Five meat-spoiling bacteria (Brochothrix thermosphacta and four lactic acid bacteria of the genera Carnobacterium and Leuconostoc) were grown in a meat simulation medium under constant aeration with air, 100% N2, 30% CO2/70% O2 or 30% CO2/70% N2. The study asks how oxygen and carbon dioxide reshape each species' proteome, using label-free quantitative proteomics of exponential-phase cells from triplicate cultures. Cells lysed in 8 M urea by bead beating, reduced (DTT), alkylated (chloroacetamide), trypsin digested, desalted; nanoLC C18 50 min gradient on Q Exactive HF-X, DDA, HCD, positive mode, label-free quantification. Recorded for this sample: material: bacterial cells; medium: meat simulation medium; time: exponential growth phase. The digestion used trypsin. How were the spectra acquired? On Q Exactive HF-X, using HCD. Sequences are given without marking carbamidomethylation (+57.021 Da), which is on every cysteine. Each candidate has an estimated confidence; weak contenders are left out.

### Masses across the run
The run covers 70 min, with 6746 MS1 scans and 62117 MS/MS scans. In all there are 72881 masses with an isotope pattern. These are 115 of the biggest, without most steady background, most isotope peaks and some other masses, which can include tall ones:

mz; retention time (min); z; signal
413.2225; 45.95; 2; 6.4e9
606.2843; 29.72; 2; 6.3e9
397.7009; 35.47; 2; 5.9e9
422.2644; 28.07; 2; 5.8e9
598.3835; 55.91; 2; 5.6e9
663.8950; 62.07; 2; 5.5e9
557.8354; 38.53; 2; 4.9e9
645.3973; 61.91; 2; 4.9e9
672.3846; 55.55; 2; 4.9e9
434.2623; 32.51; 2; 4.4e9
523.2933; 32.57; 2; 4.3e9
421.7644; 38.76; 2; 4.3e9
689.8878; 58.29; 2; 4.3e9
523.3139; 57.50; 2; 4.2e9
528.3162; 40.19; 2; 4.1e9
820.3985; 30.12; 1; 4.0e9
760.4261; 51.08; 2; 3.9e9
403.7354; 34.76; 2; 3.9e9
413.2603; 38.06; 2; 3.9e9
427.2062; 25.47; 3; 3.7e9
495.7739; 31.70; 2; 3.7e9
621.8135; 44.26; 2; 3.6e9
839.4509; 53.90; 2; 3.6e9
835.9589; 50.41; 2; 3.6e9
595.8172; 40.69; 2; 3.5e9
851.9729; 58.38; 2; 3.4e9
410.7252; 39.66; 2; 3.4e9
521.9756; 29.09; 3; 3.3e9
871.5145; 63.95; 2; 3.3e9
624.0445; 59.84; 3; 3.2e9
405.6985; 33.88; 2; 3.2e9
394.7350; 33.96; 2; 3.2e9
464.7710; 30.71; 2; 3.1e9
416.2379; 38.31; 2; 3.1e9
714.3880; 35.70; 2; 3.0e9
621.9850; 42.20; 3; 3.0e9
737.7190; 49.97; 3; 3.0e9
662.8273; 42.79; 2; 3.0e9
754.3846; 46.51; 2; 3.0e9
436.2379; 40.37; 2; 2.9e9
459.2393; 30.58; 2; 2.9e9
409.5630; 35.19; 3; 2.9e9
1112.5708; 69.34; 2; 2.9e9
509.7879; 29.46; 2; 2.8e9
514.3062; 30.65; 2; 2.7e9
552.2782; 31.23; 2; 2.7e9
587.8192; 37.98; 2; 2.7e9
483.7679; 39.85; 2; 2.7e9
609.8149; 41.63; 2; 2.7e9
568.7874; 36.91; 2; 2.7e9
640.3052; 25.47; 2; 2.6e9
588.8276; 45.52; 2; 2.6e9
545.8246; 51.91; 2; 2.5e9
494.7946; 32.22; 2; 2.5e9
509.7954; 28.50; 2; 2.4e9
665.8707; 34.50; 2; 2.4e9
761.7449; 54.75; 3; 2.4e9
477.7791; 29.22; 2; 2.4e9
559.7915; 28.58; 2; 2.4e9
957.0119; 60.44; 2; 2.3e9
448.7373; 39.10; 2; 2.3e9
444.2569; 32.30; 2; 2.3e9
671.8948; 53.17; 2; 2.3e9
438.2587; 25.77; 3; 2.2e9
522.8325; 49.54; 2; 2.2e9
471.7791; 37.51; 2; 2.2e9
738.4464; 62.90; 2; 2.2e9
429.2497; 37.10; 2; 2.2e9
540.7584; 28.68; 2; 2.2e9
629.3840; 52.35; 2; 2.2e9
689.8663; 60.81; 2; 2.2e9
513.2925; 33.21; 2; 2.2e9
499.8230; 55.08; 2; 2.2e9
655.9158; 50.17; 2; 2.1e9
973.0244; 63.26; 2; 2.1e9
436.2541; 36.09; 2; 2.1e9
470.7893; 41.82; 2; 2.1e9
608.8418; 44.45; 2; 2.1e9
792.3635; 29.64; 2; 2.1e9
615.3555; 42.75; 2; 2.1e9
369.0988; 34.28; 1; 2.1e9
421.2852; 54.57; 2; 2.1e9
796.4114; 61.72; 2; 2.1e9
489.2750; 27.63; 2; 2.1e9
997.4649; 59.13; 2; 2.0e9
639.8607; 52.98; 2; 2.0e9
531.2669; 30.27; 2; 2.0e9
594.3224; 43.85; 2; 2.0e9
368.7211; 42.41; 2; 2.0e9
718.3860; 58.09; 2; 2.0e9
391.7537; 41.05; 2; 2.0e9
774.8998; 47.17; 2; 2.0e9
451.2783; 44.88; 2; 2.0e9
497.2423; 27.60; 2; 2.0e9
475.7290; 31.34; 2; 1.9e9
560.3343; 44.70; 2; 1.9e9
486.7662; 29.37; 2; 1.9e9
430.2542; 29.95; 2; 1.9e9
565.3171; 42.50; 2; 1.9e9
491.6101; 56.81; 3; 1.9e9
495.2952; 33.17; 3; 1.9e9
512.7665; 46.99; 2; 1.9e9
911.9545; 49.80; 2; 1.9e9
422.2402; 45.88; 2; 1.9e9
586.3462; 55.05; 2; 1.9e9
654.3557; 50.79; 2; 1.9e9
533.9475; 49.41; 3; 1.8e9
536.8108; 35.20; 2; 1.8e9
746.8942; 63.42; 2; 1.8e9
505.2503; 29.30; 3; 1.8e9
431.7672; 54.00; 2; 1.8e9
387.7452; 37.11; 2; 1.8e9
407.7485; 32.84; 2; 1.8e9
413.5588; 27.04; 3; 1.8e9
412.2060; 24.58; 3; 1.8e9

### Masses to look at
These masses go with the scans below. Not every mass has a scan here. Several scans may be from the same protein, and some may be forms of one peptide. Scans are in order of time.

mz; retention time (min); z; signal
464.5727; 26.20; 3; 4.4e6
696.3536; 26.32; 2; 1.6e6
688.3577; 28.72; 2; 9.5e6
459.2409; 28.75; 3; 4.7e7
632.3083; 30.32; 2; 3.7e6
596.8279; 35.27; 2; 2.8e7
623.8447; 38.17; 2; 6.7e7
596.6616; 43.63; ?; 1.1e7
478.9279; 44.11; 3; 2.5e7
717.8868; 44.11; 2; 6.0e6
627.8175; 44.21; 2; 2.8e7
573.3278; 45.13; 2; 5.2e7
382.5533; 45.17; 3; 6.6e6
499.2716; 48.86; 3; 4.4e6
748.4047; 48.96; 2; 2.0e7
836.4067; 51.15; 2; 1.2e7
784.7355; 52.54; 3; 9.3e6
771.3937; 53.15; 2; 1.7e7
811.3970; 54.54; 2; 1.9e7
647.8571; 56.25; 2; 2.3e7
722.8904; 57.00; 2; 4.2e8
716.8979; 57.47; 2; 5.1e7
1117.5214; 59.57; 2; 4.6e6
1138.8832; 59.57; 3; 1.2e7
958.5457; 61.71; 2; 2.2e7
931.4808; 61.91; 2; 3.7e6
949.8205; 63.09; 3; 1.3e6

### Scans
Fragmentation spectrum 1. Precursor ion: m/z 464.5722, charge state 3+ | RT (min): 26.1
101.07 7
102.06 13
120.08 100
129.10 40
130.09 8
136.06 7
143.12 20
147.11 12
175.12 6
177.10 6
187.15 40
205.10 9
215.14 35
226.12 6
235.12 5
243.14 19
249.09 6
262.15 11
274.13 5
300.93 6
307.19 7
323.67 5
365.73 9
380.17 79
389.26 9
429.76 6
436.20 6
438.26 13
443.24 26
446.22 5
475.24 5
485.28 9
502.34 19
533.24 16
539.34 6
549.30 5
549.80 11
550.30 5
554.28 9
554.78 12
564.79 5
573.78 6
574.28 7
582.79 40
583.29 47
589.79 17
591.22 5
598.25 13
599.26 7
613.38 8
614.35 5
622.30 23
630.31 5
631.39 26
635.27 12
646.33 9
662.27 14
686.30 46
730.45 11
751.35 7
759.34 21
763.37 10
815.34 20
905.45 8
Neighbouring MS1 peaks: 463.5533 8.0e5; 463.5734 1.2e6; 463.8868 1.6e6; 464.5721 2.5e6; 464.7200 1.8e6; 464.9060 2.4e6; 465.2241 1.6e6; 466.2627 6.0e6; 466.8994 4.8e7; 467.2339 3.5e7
Matched peaks: 147.11 [y1 +K]; 389.26 [y3 +NK]; 502.34 [y4 +L]; 631.39 [y5 +E]; 730.45 [y6 +V]; 365.73 [y6++]; 429.76 [y8++ +GA]; 591.22 [b5]; 129.10 [y1-H2O]; 130.09 [y1-NH3]; 613.38 [y5-H2O]; 307.19 [y5-H2O++]; 485.28 [y9-H2O++]; 549.30 [y10-H2O++]; 549.80 [y10-NH3++]; 598.25 [b6-CH4SO]; 249.09 [a2]; 443.24 [p-CH4SO+++]; 101.07 [imm Q]; 102.06 [imm E]
Peptide call: M(+15.99)EQEGAVELNKK (confidence 0.90)
Protein: Ribonuclease R (rnr, A0A5F0MHQ2)
Probably mixed in: IESYM(+15.99)NR, charge 2, m/z 464.72; its peaks: 175.12 [y1]; 243.14 [b2]; 436.20 [y3]; 599.26 [y4]; 686.30 [y5]; 815.34 [y6]

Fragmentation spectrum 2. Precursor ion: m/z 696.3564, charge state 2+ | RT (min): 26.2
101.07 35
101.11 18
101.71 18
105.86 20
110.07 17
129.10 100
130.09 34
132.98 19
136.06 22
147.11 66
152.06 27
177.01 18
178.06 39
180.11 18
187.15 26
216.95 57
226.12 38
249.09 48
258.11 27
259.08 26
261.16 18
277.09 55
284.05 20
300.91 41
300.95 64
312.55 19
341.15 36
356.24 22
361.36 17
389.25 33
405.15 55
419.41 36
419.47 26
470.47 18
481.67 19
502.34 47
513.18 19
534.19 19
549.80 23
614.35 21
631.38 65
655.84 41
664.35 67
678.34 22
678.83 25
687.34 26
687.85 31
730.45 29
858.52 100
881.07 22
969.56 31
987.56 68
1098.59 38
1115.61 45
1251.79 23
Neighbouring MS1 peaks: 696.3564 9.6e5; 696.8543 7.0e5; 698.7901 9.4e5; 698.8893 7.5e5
Same neutral mass as scan 1, at another charge and at about the same time. The peaks in common include that scan's y1, y3, y4, y5 and y6.
Matched peaks: 147.11 [y1 +K]; 389.25 [y3 +NK]; 502.34 [y4 +L]; 631.38 [y5 +E]; 730.45 [y6 +V]; 858.52 [y8 +GA]; 987.56 [y9 +E]; 1115.61 [y10 +Q]; 277.09 [b2 +M(+15.99)E]; 405.15 [b3 +Q]; 534.19 [b4 +E]; 129.10 [y1-H2O]; 130.09 [y1-NH3]; 614.35 [y5-NH3]; 969.56 [y9-H2O]; 1098.59 [y10-NH3]; 549.80 [y10-NH3++]; 259.08 [b2-H2O]; 341.15 [b3-CH4SO]; 249.09 [a2]; 664.35 [p-CH4SO++]; 687.34 [p-H2O++]; 687.85 [p-NH3++]; 258.11 [int. EQ]; 101.07 [imm Q]; 101.11 [imm K]
Peptide call: M(+15.99)EQEGAVELNKK (confidence 0.99)
Protein: Ribonuclease R (rnr, A0A5F0MHQ2)

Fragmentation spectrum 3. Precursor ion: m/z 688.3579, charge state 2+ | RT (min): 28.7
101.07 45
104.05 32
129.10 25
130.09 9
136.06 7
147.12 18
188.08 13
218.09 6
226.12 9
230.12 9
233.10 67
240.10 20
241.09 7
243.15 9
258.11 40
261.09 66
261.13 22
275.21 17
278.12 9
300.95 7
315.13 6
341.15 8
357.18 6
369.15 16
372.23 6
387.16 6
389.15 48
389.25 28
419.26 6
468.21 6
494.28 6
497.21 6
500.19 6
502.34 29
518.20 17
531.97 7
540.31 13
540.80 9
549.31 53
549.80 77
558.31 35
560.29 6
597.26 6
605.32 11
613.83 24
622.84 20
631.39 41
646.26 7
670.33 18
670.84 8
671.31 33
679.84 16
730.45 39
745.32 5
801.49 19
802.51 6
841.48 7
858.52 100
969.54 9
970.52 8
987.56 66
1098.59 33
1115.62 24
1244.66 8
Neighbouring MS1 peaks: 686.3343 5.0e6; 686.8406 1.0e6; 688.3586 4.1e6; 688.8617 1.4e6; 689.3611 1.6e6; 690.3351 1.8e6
Compared with scan 1, this peptide measures about 15.99 Da lighter. The peaks in common include that scan's y1, y3, y4, y5 and y6.
Matched peaks: 147.12 [y1 +K]; 275.21 [y2 +K]; 389.25 [y3 +N]; 502.34 [y4 +L]; 631.39 [y5 +E]; 730.45 [y6 +V]; 801.49 [y7 +A]; 858.52 [y8 +G]; 987.56 [y9 +E]; 1115.62 [y10 +Q]; 558.31 [y10++]; 1244.66 [y11 +E]; 622.84 [y11++]; 261.09 [b2 +ME]; 389.15 [b3 +Q]; 518.20 [b4 +E]; 646.26 [b6 +GA]; 129.10 [y1-H2O]; 130.09 [y1-NH3]; 372.23 [y3-NH3]; 841.48 [y8-NH3]; 970.52 [y9-NH3]; 1098.59 [y10-NH3]; 549.31 [y10-H2O++]; 549.80 [y10-NH3++]; 613.83 [y11-H2O++]; 500.19 [b4-H2O]; 233.10 [a2]; 679.84 [p-NH3++]; 230.12 [int. EQ-CO]; 240.10 [int. EQ-H2O]; 243.15 [int. NK]; 258.11 [int. EQ]; 315.13 [int. QEG]; 357.18 [int. ELN]; 369.15 [int. EQE-H2O]; 387.16 [int. EQE]; 101.07 [imm Q]; 104.05 [imm M]
Peptide call: MEQEGAVELNKK (confidence 0.99)
Protein: Ribonuclease R (rnr, A0A5F0MHQ2)

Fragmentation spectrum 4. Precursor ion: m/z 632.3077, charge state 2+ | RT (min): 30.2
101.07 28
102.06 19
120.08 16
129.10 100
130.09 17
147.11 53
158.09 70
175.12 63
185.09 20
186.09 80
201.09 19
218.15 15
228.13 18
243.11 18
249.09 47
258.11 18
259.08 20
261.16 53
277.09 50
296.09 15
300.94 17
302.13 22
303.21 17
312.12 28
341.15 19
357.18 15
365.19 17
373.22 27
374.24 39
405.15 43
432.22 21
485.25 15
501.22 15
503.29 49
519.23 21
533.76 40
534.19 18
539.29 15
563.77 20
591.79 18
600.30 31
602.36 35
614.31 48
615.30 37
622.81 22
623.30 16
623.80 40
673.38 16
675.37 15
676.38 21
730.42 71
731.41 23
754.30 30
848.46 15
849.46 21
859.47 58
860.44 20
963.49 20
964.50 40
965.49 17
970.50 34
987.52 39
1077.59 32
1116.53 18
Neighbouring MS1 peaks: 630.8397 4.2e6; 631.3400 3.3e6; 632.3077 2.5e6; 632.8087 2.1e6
Compared with scan 1, this peptide measures about 128.09 Da lighter. Recurring here: scan 1's y1. Shifted by that mass: scan 1's y3 to 261.16 (y2 here), y4 to 374.24 (y3 here), y5 to 503.29 (y4 here), y6 to 602.36 (y5 here).
Matched peaks: 147.11 [y1 +K]; 261.16 [y2 +N]; 374.24 [y3 +L]; 503.29 [y4 +E]; 602.36 [y5 +V]; 673.38 [y6 +A]; 730.42 [y7 +G]; 859.47 [y8 +E]; 987.52 [y9 +Q]; 277.09 [b2 +M(+15.99)E]; 405.15 [b3 +Q]; 534.19 [b4 +E]; 129.10 [y1-H2O]; 130.09 [y1-NH3]; 970.50 [y9-NH3]; 485.25 [y9-H2O++]; 259.08 [b2-H2O]; 249.09 [a2]; 623.30 [p-H2O++]; 623.80 [p-NH3++]; 228.13 [int. GAV]; 258.11 [int. EGA]; 357.18 [int. ELN]; 101.07 [imm Q]; 102.06 [imm E]
Peptide call: M(+15.99)EQEGAVELNK (confidence 0.99)
Protein: Ribonuclease R (rnr, A0A5F0MHQ2)

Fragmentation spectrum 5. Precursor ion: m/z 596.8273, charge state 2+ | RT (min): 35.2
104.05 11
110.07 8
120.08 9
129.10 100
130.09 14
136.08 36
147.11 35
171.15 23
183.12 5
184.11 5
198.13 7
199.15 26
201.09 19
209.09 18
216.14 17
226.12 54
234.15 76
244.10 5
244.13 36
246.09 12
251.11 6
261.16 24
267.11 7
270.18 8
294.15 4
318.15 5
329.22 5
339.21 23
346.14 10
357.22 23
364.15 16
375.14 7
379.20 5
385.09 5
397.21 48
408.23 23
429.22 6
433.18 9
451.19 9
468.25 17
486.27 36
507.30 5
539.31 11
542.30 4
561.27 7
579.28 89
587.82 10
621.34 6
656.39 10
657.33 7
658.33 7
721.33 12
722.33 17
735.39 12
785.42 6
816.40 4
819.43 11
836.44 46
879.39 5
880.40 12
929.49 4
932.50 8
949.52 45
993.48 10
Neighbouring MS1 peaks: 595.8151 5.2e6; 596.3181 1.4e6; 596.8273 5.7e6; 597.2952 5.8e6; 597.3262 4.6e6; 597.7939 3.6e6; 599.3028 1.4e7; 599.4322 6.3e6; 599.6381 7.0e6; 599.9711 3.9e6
Matched peaks: 147.11 [y1 +K]; 261.16 [y2 +N]; 408.23 [y3 +F]; 507.30 [y4 +V]; 621.34 [y5 +N]; 735.39 [y6 +N]; 836.44 [y7 +T]; 949.52 [y8 +L]; 539.31 [y9++ +K]; 244.13 [b2 +DK]; 357.22 [b3 +L]; 785.42 [b7]; 932.50 [b8 +F]; 129.10 [y1-H2O]; 130.09 [y1-NH3]; 226.12 [b2-H2O]; 339.21 [b3-H2O]; 216.14 [a2]; 329.22 [a3]; 587.82 [p-H2O++]; 429.22 [int. TNNV]; 120.08 [imm F]
Peptide call: DKLTNNVFNK (confidence 0.99)
Protein: Uncharacterized protein (CKN69_01015, A0A7Z8D1Q5)

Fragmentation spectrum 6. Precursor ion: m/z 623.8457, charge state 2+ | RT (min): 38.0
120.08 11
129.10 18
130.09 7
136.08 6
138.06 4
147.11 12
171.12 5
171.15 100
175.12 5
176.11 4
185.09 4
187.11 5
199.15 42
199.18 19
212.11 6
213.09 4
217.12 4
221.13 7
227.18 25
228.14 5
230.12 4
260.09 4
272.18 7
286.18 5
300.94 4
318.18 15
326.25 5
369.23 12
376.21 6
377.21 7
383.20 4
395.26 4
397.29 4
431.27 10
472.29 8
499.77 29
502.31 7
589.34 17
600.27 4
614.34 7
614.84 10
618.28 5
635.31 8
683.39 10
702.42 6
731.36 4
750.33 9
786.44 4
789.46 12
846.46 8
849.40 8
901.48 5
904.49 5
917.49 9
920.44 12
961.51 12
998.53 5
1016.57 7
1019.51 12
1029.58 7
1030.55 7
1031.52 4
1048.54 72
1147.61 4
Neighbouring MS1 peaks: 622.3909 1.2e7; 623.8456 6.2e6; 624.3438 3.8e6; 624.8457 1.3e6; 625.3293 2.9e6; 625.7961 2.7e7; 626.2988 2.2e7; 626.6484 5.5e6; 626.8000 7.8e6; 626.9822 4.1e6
Matched peaks: 147.11 [y1 +K]; 318.18 [y3 +GN]; 431.27 [y4 +I]; 502.31 [y5 +A]; 589.34 [y6 +S]; 702.42 [y7 +L]; 789.46 [y8 +S]; 904.49 [y9 +D]; 961.51 [y10 +G]; 1048.54 [y11 +S]; 1147.61 [y12 +V]; 199.15 [b2 +VV]; 286.18 [b3 +S]; 129.10 [y1-H2O]; 130.09 [y1-NH3]; 1031.52 [y11-NH3]; 171.15 [a2]; 614.84 [p-H2O++]; 171.12 [int. IG]; 187.11 [int. VS]; 260.09 [int. SGD]
Peptide call: VVSGDSLSAIGNK (confidence 0.99)
Protein: Uncharacterized protein (CKN69_01015, A0A7Z8D1Q5)
Probably mixed in: QTVAYSNLPPR, charge 2, m/z 623.34; its peaks: 175.12 [y1]; 230.12 [b2]; 272.18 [y2]; 369.23 [y3]; 683.39 [y6]; 846.46 [y7]; 917.49 [y8]; 1016.57 [y9]

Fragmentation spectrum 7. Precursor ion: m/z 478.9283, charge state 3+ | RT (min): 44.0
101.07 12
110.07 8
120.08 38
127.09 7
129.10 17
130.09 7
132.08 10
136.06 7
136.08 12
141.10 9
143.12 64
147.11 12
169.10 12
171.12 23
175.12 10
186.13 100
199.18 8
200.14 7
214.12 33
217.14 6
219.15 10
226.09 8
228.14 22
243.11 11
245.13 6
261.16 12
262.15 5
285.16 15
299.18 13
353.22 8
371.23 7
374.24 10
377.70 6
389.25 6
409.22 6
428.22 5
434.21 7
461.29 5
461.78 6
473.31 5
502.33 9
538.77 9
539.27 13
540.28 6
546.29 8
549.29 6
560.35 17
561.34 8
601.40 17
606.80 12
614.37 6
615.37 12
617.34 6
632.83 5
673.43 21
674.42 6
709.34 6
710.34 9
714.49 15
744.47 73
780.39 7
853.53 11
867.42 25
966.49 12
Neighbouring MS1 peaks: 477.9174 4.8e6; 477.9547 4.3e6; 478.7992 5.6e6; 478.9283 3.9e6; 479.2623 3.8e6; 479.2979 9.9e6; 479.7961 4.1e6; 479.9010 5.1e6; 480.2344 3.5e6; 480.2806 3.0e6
Matched peaks: 175.12 [y1 +R]; 262.15 [y2 +S]; 409.22 [y3 +F]; 546.29 [y4 +H]; 780.39 [y6 +AY]; 867.42 [y7 +S]; 434.21 [y7++]; 966.49 [y8 +V]; 632.83 [y11++ +GLQ]; 171.12 [b2 +AV]; 228.14 [b3 +G]; 245.13 [y2-NH3]; 538.77 [y9-H2O++]; 539.27 [y9-NH3++]; 143.12 [a2]; 200.14 [a3]; 299.18 [int. GLQ]; 101.07 [imm Q]; 110.07 [imm H]; 120.08 [imm F]; 136.08 [imm Y]
Peptide call: AVGLQVSAYHFSR (confidence 0.99)
Protein: Uncharacterized protein (CKN69_01015, A0A7Z8D1Q5)
Probably mixed in: NVALSVLNK, charge 2, m/z 479.30; its peaks: 147.11 [y1]; 214.12 [b2]; 261.16 [y2]; 285.16 [b3]; 374.24 [y3]; 473.31 [y4]; 560.35 [y5]; 673.43 [y6]; 744.47 [y7]

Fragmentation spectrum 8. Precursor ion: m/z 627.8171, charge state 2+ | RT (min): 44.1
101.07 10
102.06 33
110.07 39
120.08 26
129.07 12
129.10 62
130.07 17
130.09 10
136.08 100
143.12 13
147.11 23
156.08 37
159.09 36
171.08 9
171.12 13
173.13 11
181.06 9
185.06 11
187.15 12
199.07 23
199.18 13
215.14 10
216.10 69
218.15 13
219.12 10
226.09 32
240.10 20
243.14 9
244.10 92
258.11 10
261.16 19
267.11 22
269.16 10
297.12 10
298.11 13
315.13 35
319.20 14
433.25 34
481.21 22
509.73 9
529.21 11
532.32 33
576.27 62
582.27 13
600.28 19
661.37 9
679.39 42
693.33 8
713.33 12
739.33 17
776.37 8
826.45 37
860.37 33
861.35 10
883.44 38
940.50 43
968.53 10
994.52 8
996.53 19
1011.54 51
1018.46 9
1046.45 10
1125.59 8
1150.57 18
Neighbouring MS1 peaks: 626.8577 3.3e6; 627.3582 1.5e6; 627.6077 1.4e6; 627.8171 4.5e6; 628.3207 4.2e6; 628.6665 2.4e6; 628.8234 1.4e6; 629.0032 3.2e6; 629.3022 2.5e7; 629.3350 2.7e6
Matched peaks: 147.11 [y1 +K]; 218.15 [y2 +A]; 319.20 [y3 +T]; 433.25 [y4 +N]; 532.32 [y5 +V]; 679.39 [y6 +F]; 826.45 [y7 +F]; 940.50 [y8 +N]; 1011.54 [y9 +A]; 244.10 [b2 +NE]; 315.13 [b3 +A]; 129.10 [y1-H2O]; 130.09 [y1-NH3]; 994.52 [y9-NH3]; 226.09 [b2-H2O]; 297.12 [b3-H2O]; 298.11 [b3-NH3]; 216.10 [a2]; 102.06 [imm E]; 120.08 [imm F]
Peptide call: NEANFFVNTAK (confidence 0.99)
Protein: Uncharacterized protein (CKN69_01015, A0A7Z8D1Q5)

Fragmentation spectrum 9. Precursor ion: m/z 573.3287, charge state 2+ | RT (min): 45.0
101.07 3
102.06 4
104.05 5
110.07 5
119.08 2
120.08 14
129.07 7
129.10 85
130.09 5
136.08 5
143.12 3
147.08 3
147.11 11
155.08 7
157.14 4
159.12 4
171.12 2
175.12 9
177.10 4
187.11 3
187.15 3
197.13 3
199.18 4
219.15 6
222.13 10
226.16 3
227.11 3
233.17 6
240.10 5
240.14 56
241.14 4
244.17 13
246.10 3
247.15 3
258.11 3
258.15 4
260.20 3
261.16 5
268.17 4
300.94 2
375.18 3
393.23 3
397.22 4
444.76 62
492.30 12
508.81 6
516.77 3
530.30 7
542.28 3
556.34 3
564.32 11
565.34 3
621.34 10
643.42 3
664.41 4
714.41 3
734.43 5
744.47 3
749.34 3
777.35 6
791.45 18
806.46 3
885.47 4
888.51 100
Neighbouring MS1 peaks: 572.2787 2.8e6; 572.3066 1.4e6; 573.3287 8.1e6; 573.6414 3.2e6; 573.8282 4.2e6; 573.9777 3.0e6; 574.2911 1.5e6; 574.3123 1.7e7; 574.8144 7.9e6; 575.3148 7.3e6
Matched peaks: 175.12 [y1 +R]; 492.30 [y4 +GIF]; 621.34 [y5 +E]; 734.43 [y6 +L]; 791.45 [y7 +G]; 888.51 [y8 +P]; 444.76 [y8++]; 508.81 [y9++ +K]; 258.15 [b2 +EK]; 240.14 [b2-H2O]; 102.06 [a1]; 564.32 [p-H2O++]; 143.12 [int. GL-CO]; 155.08 [int. PG]; 171.12 [int. GL]; 226.16 [int. KP]; 233.17 [int. IF-CO]; 261.16 [int. IF]; 268.17 [int. PGL]; 397.22 [int. PGLE]; 120.08 [imm F]
Peptide call: EKPGLEGIFR (confidence 0.99)
Protein: Ribonuclease R (rnr, A0A5F0MHQ2)

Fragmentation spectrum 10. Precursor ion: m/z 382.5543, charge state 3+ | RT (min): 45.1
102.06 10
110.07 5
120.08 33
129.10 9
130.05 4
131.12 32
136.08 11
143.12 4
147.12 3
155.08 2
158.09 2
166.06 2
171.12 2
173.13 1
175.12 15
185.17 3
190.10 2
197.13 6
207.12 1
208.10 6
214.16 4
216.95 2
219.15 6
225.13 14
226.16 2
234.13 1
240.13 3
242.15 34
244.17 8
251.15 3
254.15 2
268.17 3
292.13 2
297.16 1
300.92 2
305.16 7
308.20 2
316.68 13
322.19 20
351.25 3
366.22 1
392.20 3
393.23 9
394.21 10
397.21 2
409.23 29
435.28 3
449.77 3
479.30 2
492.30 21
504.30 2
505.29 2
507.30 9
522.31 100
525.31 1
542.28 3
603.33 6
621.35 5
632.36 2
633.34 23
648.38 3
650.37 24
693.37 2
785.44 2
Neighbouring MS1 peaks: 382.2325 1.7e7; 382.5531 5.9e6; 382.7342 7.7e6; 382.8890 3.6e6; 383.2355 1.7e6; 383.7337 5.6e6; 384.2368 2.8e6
Same neutral mass as scan 9, in a different charge state and at about the same time. Recurring here: scan 9's y1, y4 and y5.
Matched peaks: 175.12 [y1 +R]; 322.19 [y2 +F]; 435.28 [y3 +I]; 492.30 [y4 +G]; 621.35 [y5 +E]; 525.31 [b5]; 158.09 [y1-NH3]; 305.16 [y2-NH3]; 603.33 [y5-H2O]; 394.21 [b4-H2O]; 507.30 [b5-H2O]; 254.15 [b5-H2O++]; 693.37 [b7-H2O]; 102.06 [a1]; 268.17 [int. PGL]; 397.21 [int. PGLE]; 120.08 [imm F]
Peptide call: EKPGLEGIFR (confidence 0.99)
Protein: Ribonuclease R (rnr, A0A5F0MHQ2)

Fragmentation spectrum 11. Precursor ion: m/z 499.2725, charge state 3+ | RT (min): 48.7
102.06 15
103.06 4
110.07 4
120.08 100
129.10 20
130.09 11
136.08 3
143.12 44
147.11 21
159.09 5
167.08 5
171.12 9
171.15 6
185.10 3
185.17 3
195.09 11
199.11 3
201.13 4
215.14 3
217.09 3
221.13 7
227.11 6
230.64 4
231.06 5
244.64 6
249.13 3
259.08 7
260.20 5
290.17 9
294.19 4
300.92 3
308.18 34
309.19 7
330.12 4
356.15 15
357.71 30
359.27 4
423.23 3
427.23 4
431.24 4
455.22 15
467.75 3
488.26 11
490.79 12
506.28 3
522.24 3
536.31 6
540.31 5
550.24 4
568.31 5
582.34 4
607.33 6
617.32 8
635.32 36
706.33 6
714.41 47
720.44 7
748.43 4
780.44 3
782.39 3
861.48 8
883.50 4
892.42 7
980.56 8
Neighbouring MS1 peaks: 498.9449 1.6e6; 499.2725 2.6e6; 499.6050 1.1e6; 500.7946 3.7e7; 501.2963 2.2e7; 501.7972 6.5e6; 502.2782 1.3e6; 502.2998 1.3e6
Matched peaks: 147.11 [y1 +K]; 260.20 [y2 +L]; 359.27 [y3 +V]; 714.41 [y6 +PEE]; 357.71 [y6++]; 861.48 [y7 +F]; 431.24 [y7++]; 308.18 [b3 +HGI]; 506.28 [b5 +PT]; 635.32 [b6 +E]; 782.39 [b7 +F]; 129.10 [y1-H2O]; 130.09 [y1-NH3]; 290.17 [b3-H2O]; 244.64 [b5-H2O++]; 607.33 [a6]; 143.12 [int. GI-CO]; 171.12 [int. GI]; 199.11 [int. PT]; 227.11 [int. PE]; 356.15 [int. PEE]; 455.22 [int. PEEV]; 568.31 [int. PEEVL]; 102.06 [imm E]; 110.07 [imm H]; 120.08 [imm F]
Peptide call: HGIPTEFPEEVLK (confidence 0.99)
Protein: Ribonuclease R (rnr, A0A5F0MHQ2)

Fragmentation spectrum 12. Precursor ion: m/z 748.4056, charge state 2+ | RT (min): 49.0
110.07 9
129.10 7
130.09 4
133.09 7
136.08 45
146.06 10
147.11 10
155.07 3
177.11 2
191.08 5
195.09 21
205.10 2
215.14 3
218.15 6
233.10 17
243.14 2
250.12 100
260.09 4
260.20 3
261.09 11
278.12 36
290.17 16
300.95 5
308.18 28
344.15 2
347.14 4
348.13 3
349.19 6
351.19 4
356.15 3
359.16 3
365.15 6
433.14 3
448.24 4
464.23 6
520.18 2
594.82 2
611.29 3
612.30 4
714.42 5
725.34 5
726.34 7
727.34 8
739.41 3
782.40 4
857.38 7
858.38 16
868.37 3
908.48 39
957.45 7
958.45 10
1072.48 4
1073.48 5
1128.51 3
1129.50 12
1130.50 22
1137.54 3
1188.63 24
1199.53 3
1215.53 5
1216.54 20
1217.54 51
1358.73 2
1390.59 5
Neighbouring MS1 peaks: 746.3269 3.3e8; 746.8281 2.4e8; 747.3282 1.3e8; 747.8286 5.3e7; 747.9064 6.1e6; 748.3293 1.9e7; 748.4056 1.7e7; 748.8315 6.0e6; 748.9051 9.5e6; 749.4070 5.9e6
The same neutral mass as scan 11, at another charge and at about the same time. The peaks in common include scan 11's b3, b7, y1, y2 and y6.
Matched peaks: 147.11 [y1 +K]; 260.20 [y2 +L]; 714.42 [y6]; 1188.63 [y10]; 594.82 [y10++]; 1358.73 [y12 +GI]; 195.09 [b2 +HG]; 308.18 [b3 +I]; 782.40 [b7]; 1137.54 [b10 +PEE]; 129.10 [y1-H2O]; 130.09 [y1-NH3]; 349.19 [y6-NH3++]; 290.17 [b3-H2O]; 110.07 [imm H]
Peptide call: HGIPTEFPEEVLK (confidence 0.99)
Protein: Ribonuclease R (rnr, A0A5F0MHQ2)

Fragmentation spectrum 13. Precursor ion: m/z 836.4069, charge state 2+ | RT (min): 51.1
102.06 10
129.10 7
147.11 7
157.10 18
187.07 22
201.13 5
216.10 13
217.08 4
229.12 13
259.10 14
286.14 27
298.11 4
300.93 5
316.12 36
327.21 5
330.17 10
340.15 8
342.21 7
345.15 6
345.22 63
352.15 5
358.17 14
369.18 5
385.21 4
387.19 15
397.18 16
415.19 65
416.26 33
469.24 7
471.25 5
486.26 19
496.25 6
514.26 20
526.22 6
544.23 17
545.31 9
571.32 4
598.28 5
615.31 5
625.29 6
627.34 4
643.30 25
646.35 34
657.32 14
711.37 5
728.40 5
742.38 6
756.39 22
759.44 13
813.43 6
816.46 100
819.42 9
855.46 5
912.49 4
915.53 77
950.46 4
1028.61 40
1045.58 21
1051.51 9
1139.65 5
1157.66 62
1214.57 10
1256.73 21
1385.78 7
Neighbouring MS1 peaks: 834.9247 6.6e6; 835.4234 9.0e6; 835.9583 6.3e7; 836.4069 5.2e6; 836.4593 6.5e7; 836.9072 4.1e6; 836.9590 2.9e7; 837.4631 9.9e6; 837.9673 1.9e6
Matched peaks: 819.42 [y7]; 950.46 [y8 +M]; 1051.51 [y9 +T]; 1214.57 [y10 +Y]; 216.10 [b2 +NT]; 102.06 [imm E]
Peptide call: NTEIYTMGSWVNTR (confidence 0.90)
Protein: Uncharacterized protein (CKN69_01015, A0A7Z8D1Q5)
Probably mixed in: VGEEVEIVGITEAPTK, charge 2, m/z 835.96; its peaks: 147.11 [y1]; 157.10 [b2]; 286.14 [b3]; 345.22 [y3]; 415.19 [b4]; 416.26 [y4]; 514.26 [b5]; 643.30 [b6]; 646.35 [y6]; 756.39 [b7]; 759.44 [y7]; 816.46 [y8]; 855.46 [b8]; 915.53 [y9]; 1028.61 [y10]; 1157.66 [y11]; 1256.73 [y12]; 1385.78 [y13]

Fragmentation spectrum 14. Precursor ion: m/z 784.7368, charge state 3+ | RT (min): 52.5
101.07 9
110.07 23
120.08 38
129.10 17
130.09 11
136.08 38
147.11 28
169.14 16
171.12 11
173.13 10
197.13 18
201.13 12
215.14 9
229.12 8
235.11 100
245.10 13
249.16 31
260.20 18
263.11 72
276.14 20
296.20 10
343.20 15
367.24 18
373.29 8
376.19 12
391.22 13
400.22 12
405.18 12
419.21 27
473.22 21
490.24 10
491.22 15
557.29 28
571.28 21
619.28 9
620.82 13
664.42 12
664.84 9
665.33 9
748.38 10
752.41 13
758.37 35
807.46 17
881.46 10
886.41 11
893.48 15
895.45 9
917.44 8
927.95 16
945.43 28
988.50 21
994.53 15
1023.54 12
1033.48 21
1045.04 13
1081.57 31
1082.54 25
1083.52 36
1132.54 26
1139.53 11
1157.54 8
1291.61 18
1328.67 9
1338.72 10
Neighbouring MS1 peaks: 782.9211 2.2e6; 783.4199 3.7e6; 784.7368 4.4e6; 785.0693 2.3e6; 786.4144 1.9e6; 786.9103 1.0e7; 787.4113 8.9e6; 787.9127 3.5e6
Matched peaks: 147.11 [y1 +K]; 260.20 [y2 +I]; 373.29 [y3 +I]; 664.42 [y5 +YQ]; 893.48 [y7 +ND]; 994.53 [y8 +T]; 1081.57 [y9 +S]; 881.46 [y16++]; 988.50 [y18++ +DV]; 1045.04 [y19++ +I]; 263.11 [b2 +DF]; 376.19 [b3 +I]; 491.22 [b4 +D]; 1157.54 [b11]; 129.10 [y1-H2O]; 130.09 [y1-NH3]; 1139.53 [b11-H2O]; 235.11 [a2]; 171.12 [int. VA]; 173.13 [int. SI-CO]; 201.13 [int. SI]; 229.12 [int. ID]; 101.07 [imm Q]; 110.07 [imm H]; 120.08 [imm F]; 136.08 [imm Y]
Peptide call: DFIDVASHQGSISTNDYQIIK as its M+1 isotope (confidence 0.99)
Protein: Uncharacterized protein (CKN69_01015, A0A7Z8D1Q5)

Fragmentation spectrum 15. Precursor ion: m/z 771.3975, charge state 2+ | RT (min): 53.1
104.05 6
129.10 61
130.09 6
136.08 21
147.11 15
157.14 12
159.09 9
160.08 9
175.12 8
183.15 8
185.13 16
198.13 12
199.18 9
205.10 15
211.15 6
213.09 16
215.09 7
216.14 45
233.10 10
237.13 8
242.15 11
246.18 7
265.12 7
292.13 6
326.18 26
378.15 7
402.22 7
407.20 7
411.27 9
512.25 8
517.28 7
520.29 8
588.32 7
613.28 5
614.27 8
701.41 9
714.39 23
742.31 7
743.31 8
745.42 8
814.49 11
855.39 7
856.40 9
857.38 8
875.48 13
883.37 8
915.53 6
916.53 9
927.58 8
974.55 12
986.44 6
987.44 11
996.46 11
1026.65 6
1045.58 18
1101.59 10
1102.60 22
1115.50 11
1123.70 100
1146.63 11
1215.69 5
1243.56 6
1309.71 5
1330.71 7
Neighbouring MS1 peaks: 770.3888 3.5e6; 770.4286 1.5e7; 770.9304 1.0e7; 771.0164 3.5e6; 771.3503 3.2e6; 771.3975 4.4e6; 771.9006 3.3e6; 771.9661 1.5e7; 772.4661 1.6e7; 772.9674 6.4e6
Matched peaks: 147.11 [y1 +K]; 407.20 [y3 +ME]; 520.29 [y4 +L]; 875.48 [y7 +NQI]; 974.55 [y8 +V]; 1045.58 [y9 +A]; 1146.63 [y10 +T]; 1309.71 [y11 +Y]; 233.10 [b2 +MT]; 129.10 [y1-H2O]; 130.09 [y1-NH3]; 215.09 [b2-H2O]; 378.15 [b3-H2O]; 205.10 [a2]; 104.05 [imm M]; 136.08 [imm Y]
Peptide call: MTYTAVNQILMEK (confidence 0.99)
Protein: Ribonuclease R (rnr, A0A5F0MHQ2)
Probably mixed in: LPDIGEGIAEGEIVK, charge 2, m/z 770.43; its peaks: 211.15 [b2]; 246.18 [y2]; 326.18 [b3]; 745.42 [y7]; 915.53 [y9]; 1101.59 [y11]

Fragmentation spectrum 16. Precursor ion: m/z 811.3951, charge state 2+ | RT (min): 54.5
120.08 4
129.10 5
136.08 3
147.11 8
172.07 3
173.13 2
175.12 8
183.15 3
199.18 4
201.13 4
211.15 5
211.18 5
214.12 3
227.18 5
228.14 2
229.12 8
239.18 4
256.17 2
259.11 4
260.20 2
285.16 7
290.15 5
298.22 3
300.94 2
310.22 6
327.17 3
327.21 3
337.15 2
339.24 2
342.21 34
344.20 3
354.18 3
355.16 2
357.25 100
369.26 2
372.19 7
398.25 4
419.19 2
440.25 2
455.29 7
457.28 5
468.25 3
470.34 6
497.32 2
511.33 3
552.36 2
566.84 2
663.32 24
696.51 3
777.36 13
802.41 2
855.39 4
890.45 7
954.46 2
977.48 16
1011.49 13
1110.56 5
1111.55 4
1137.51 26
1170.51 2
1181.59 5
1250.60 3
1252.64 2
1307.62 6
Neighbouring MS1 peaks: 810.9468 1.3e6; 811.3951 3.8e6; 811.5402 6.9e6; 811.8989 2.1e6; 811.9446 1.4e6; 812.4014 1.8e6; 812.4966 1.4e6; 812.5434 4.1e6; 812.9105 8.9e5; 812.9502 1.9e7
Matched peaks: 175.12 [y1 +R]; 290.15 [y2 +D]; 419.19 [y3 +E]; 663.32 [y5 +PF]; 777.36 [y6 +N]; 890.45 [y7 +L]; 977.48 [y8 +S]; 1137.51 [y9 +C]; 1250.60 [y10 +L]; 1307.62 [y11 +G]; 201.13 [b2 +LS]; 372.19 [b4 +NG]; 354.18 [b4-H2O]; 355.16 [b4-NH3]; 468.25 [b5-NH3]; 173.13 [a2]; 344.20 [a4]; 259.11 [int. SNG]; 285.16 [int. NGL]; 120.08 [imm F]
Peptide call: LSNGLCSLNPFEDR (confidence 0.99)
Protein: Ribonuclease R (rnr, A0A5F0MHQ2)
Probably mixed in: LLAAAAVGVTSDTFER, charge 2, m/z 810.95; its peaks: 227.18 [b2]; 298.22 [b3]; 369.26 [b4]; 511.33 [b6]; 954.46 [y8]; 1011.49 [y9]; 1110.56 [y10]; 1181.59 [y11]; 1252.64 [y12]

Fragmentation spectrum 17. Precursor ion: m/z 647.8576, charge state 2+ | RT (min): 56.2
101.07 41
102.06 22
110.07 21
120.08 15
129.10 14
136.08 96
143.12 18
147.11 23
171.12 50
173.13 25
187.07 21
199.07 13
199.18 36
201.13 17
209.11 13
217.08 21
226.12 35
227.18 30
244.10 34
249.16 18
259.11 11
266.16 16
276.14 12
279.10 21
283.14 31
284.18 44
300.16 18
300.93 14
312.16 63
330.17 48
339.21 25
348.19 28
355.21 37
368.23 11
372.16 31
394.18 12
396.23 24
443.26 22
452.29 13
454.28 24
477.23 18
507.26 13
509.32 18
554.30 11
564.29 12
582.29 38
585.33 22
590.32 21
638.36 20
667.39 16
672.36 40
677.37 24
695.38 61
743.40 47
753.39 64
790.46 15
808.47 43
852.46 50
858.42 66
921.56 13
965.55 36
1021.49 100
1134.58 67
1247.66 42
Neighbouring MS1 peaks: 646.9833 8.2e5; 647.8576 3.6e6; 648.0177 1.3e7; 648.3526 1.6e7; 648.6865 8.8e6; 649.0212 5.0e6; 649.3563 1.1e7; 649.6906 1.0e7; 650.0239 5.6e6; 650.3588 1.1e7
Matched peaks: 147.11 [y1 +K]; 348.19 [y3 +NS]; 477.23 [y4 +E]; 590.32 [y5 +L]; 753.39 [y6 +Y]; 852.46 [y7 +V]; 965.55 [y8 +L]; 217.08 [b2 +DT]; 330.17 [b3 +I]; 443.26 [b4 +L]; 129.10 [y1-H2O]; 199.07 [b2-H2O]; 312.16 [b3-H2O]; 102.06 [imm E]; 136.08 [imm Y]
Peptide call: DTILVYLENSK (confidence 0.99)
Protein: Ribonuclease R (rnr, A0A5F0MHQ2)
Probably mixed in: LGEGPQIIIYDASMVAHK, charge 3, m/z 648.02; its peaks: 171.12 [b2]; 284.18 [y2]; 300.16 [b3]; 355.21 [y3]; 454.28 [y4]; 582.29 [b6]; 585.33 [y5]; 672.36 [y6]; 695.38 [b7]; 743.40 [y7]; 808.47 [b8]; 858.42 [y8]; 921.56 [b9]; 1021.49 [y9]; 1134.58 [y10]; 1247.66 [y11]

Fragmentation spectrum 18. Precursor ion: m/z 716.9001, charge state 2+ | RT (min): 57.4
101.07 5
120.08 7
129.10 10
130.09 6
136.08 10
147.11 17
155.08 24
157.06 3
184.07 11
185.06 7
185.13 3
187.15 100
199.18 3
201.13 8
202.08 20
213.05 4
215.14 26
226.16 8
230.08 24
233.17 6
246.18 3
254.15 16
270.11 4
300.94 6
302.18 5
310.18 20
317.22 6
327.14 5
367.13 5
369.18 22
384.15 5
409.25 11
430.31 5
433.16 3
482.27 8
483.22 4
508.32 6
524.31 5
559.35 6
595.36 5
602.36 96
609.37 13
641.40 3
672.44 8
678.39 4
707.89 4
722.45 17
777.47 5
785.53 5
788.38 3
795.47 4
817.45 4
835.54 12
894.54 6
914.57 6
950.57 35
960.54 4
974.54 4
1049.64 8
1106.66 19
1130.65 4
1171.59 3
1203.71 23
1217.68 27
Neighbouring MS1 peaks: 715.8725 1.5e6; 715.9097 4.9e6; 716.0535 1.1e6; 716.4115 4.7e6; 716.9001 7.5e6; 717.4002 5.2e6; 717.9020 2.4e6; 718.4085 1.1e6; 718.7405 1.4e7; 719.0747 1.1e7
Matched peaks: 147.11 [y1 +K]; 310.18 [y2 +Y]; 409.25 [y3 +V]; 508.32 [y4 +V]; 609.37 [y5 +T]; 722.45 [y6 +L]; 835.54 [y7 +I]; 950.57 [y8 +D]; 1049.64 [y9 +V]; 1106.66 [y10 +G]; 1203.71 [y11 +P]; 602.36 [y11++]; 230.08 [b2 +ND]; 327.14 [b3 +P]; 384.15 [b4 +G]; 129.10 [y1-H2O]; 130.09 [y1-NH3]; 213.05 [b2-NH3]; 367.13 [b4-NH3]; 202.08 [a2]; 707.89 [p-H2O++]; 155.08 [int. PG]; 187.15 [int. LT-CO]; 201.13 [int. TV]; 215.14 [int. LT]; 254.15 [int. PGV]; 270.11 [int. DPG]; 369.18 [int. DPGV]; 482.27 [int. PGVDI]; 595.36 [int. PGVDIL]; 136.08 [imm Y]
Peptide call: NDPGVDILTVVYK (confidence 0.99)
Protein: Ribonuclease R (rnr, A0A5F0MHQ2)

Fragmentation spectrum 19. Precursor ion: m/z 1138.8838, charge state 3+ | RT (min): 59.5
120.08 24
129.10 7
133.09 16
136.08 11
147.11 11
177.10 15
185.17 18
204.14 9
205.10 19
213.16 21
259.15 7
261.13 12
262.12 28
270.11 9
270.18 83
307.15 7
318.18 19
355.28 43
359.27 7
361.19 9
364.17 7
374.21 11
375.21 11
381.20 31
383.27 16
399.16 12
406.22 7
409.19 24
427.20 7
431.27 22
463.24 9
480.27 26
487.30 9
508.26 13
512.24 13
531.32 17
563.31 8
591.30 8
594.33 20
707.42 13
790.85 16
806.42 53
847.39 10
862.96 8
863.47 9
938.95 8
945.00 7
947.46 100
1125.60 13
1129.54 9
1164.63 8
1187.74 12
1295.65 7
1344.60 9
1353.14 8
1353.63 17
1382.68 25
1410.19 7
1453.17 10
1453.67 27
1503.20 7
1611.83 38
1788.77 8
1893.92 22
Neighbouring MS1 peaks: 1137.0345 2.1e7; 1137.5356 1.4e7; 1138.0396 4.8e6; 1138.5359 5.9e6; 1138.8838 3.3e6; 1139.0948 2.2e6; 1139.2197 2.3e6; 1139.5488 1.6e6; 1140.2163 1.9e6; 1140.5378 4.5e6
Matched peaks: 147.11 [y1 +K]; 359.27 [y3 +IV]; 531.32 [y5 +GD]; 1611.83 [y15]; 806.42 [y15++]; 862.96 [y16++ +I]; 1353.14 [y24++]; 205.10 [b2 +GF]; 262.12 [b3 +G]; 409.19 [b4 +F]; 508.26 [b5 +V]; 129.10 [y1-H2O]; 480.27 [y9-H2O++]; 1344.60 [y24-NH3++]; 177.10 [a2]; 381.20 [a4]; 374.21 [int. YIP]; 120.08 [imm F]; 136.08 [imm Y]; 863.47 [y16++ isotope]; 1353.63 [y24++ isotope]
Peptide call: GFGFVSIEDEDDDVYIPQGHTNFALDGDIVK as its M+2 isotope (confidence 0.90)
Protein: Ribonuclease R (rnr, A0A5F0MHQ2)

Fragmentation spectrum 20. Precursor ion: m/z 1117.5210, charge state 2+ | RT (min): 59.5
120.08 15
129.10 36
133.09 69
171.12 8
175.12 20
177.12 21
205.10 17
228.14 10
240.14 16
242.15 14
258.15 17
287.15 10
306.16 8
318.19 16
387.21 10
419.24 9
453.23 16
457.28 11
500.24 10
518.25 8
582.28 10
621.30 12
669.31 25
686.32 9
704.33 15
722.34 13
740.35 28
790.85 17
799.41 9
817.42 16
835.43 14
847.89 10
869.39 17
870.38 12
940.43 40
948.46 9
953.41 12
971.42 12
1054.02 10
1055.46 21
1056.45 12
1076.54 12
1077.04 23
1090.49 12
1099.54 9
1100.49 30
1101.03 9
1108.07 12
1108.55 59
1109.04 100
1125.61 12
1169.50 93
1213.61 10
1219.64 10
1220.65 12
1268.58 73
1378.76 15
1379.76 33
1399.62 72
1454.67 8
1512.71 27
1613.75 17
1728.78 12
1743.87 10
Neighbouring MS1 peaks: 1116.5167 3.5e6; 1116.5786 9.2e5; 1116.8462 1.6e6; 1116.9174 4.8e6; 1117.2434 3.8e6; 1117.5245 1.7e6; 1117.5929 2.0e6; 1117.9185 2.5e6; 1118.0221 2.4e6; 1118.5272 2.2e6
Matched peaks: 175.12 [y1 +R]; 306.16 [y2 +M]; 453.23 [y3 +F]; 582.28 [y4 +E]; 669.31 [y5 +S]; 740.35 [y6 +A]; 869.39 [y7 +E]; 940.43 [y8 +A]; 1055.46 [y9 +D]; 1169.50 [y10 +N]; 1268.58 [y11 +V]; 1399.62 [y12 +M]; 1512.71 [y13 +L]; 1613.75 [y14 +T]; 1728.78 [y15 +D]; 205.10 [b2 +FG]; 318.19 [b3 +L]; 621.30 [b6 +STD]; 722.34 [b7 +T]; 835.43 [b8 +L]; 387.21 [b4-H2O]; 704.33 [b7-H2O]; 817.42 [b8-H2O]; 948.46 [b9-H2O]; 171.12 [int. GL]; 240.14 [int. GLS-H2O]; 258.15 [int. GLS]; 120.08 [imm F]
Peptide call: FGLSTDTLMVNDAEASEFMR (confidence 0.99)
Protein: Uncharacterized protein (CKN69_01015, A0A7Z8D1Q5)

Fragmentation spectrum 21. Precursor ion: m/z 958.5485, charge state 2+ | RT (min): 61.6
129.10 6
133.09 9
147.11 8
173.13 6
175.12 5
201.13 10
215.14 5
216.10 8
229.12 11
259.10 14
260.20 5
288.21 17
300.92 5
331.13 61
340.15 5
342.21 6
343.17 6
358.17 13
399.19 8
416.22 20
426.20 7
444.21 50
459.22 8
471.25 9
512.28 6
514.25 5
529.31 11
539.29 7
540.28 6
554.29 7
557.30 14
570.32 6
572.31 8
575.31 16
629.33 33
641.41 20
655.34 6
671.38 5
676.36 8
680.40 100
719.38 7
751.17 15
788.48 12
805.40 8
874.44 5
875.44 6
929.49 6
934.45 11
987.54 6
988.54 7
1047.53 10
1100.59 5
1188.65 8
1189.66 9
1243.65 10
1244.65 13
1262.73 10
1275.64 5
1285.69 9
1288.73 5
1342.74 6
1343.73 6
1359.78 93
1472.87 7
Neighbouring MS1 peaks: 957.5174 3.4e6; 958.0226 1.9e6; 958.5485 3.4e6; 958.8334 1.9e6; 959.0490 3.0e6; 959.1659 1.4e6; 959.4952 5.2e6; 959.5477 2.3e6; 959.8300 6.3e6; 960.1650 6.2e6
Matched peaks: 147.11 [y1 +K]; 260.20 [y2 +L]; 641.41 [y6]; 788.48 [y7 +F]; 1262.73 [y11]; 1359.78 [y12 +P]; 680.40 [y12++]; 1472.87 [y13 +L]; 216.10 [b2 +TN]; 331.13 [b3 +N(+0.98)]; 444.21 [b4 +I]; 557.30 [b5 +L]; 129.10 [y1-H2O]; 426.20 [b4-H2O]; 539.29 [b5-H2O]; 540.28 [b5-NH3]; 416.22 [a4]; 529.31 [a5]; 201.13 [int. N(+0.98)I-CO]; 215.14 [int. TI]; 229.12 [int. N(+0.98)I]; 342.21 [int. N(+0.98)IL]; 719.38 [int. PPYTIF]
Peptide call: TNN(+0.98)ILPPYTIFPGQVLK (confidence 0.90); else TN(+0.98)NILPPYTIFPGQVLK (confidence 0.05)
Localization is not certain.
Protein: Uncharacterized protein (CKN69_01015, A0A7Z8D1Q5)

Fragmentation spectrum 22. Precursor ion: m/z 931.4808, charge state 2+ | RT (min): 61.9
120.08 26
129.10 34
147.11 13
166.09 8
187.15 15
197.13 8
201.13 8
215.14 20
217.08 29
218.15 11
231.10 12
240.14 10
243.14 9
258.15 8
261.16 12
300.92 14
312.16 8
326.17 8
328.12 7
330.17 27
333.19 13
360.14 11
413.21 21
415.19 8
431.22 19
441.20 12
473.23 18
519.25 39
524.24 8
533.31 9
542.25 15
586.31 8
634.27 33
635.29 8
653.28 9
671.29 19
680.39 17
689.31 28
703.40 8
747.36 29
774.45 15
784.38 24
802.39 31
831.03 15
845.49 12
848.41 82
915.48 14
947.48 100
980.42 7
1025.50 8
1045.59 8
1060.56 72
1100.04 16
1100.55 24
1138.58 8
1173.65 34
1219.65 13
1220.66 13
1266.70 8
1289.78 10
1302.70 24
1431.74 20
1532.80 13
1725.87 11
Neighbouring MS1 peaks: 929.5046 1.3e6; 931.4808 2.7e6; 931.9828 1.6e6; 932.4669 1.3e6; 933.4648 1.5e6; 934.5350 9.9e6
Matched peaks: 147.11 [y1 +K]; 218.15 [y2 +A]; 333.19 [y3 +D]; 519.25 [y5 +GE]; 634.27 [y6 +D]; 747.36 [y7 +I]; 848.41 [y8 +T]; 947.48 [y9 +V]; 1060.56 [y10 +I]; 1173.65 [y11 +L]; 1302.70 [y12 +E]; 1431.74 [y13 +E]; 217.08 [b2 +TD]; 330.17 [b3 +L]; 431.22 [b4 +T]; 689.31 [b6 +EE]; 802.39 [b7 +L]; 915.48 [b8 +I]; 129.10 [y1-H2O]; 201.13 [y2-NH3]; 312.16 [b3-H2O]; 413.21 [b4-H2O]; 542.25 [b5-H2O]; 671.29 [b6-H2O]; 784.38 [b7-H2O]; 187.15 [int. LT-CO]; 197.13 [int. LT-H2O]; 215.14 [int. LT]; 231.10 [int. TE]; 243.14 [int. EL]; 360.14 [int. TEE]; 415.19 [int. IDGE]; 473.23 [int. LTEE]
Peptide call: TDLTEELIVTIDGEDAK (confidence 0.99)
Protein: Ribonuclease R (rnr, A0A5F0MHQ2)

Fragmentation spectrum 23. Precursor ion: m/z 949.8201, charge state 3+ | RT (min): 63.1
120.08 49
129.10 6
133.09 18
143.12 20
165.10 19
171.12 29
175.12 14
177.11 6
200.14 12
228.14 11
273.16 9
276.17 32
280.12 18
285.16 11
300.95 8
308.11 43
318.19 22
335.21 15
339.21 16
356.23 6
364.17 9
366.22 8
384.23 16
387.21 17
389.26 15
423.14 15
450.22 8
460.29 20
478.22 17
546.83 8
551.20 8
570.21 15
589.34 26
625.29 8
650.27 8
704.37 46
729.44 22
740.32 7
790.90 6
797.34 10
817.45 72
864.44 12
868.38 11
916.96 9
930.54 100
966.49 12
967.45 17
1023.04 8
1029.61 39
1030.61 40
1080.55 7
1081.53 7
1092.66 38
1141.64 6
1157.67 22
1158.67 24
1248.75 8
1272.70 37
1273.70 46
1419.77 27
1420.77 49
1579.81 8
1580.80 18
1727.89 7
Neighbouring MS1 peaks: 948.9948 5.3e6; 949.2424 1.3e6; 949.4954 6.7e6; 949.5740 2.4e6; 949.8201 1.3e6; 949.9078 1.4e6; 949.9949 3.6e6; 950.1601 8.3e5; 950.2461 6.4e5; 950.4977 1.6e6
Matched peaks: 175.12 [y1 +R]; 916.96 [y17++]; 966.49 [y18++ +V]; 1023.04 [y19++ +I]
Peptide call: TDLTEELIVTIDGEDAKDLDDAVTVR as its M+1 isotope (confidence 0.55)
Protein: Ribonuclease R (rnr, A0A5F0MHQ2), if the peptide is right

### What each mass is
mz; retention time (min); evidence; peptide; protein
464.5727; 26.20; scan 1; M(+15.99)EQEGAVELNKK; rnr
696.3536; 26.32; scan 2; M(+15.99)EQEGAVELNKK; rnr
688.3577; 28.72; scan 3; MEQEGAVELNKK; rnr
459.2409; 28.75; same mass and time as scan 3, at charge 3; MEQEGAVELNKK; rnr
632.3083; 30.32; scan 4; M(+15.99)EQEGAVELNK; rnr
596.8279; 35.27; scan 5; DKLTNNVFNK; Uncharacterized protein (A0A7Z8D1Q5)
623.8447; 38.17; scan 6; VVSGDSLSAIGNK; Uncharacterized protein (A0A7Z8D1Q5)
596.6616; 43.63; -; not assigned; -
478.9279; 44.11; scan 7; AVGLQVSAYHFSR; Uncharacterized protein (A0A7Z8D1Q5)
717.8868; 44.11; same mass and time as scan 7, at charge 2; AVGLQVSAYHFSR; Uncharacterized protein (A0A7Z8D1Q5)
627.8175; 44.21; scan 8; NEANFFVNTAK; Uncharacterized protein (A0A7Z8D1Q5)
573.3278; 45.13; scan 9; EKPGLEGIFR; rnr
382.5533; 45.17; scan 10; EKPGLEGIFR; rnr
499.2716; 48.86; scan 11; HGIPTEFPEEVLK; rnr
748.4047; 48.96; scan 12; HGIPTEFPEEVLK; rnr
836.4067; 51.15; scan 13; NTEIYTMGSWVNTR; Uncharacterized protein (A0A7Z8D1Q5)
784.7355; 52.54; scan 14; DFIDVASHQGSISTNDYQIIK as its M+1 isotope; Uncharacterized protein (A0A7Z8D1Q5)
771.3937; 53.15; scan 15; MTYTAVNQILMEK; rnr
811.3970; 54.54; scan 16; LSNGLCSLNPFEDR; rnr
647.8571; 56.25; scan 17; DTILVYLENSK; rnr
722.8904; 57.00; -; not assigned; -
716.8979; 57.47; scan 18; NDPGVDILTVVYK; rnr
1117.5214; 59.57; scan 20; FGLSTDTLMVNDAEASEFMR; Uncharacterized protein (A0A7Z8D1Q5)
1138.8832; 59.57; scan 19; GFGFVSIEDEDDDVYIPQGHTNFALDGDIVK as its M+2 isotope; rnr
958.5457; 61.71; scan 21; TNN(+0.98)ILPPYTIFPGQVLK (site uncertain); Uncharacterized protein (A0A7Z8D1Q5)
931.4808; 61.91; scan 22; TDLTEELIVTIDGEDAK; rnr
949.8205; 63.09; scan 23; TDLTEELIVTIDGEDAKDLDDAVTVR as its M+1 isotope (uncertain); rnr, if the peptide is right

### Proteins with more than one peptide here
- Scans 1, 2, 3, 4, 9, 10, 11, 12, 15, 16, 17, 18, 19 and 22: 10 peptides of Ribonuclease R (rnr, A0A5F0MHQ2). These scans cover residues 9-19, 50-61, 69-78, 83-113, 219-244, 262-278, 338-351 and 382-394 of its 804 residues. Scan 23 may belong here too.
- Scans 5, 6, 7, 8, 13, 14, 20 and 21: 8 peptides of Uncharacterized protein (CKN69_01015, A0A7Z8D1Q5). These scans cover residues 39-59, 90-102, 111-121, 123-152, 165-178, 286-302 and 320-332 of its 411 residues.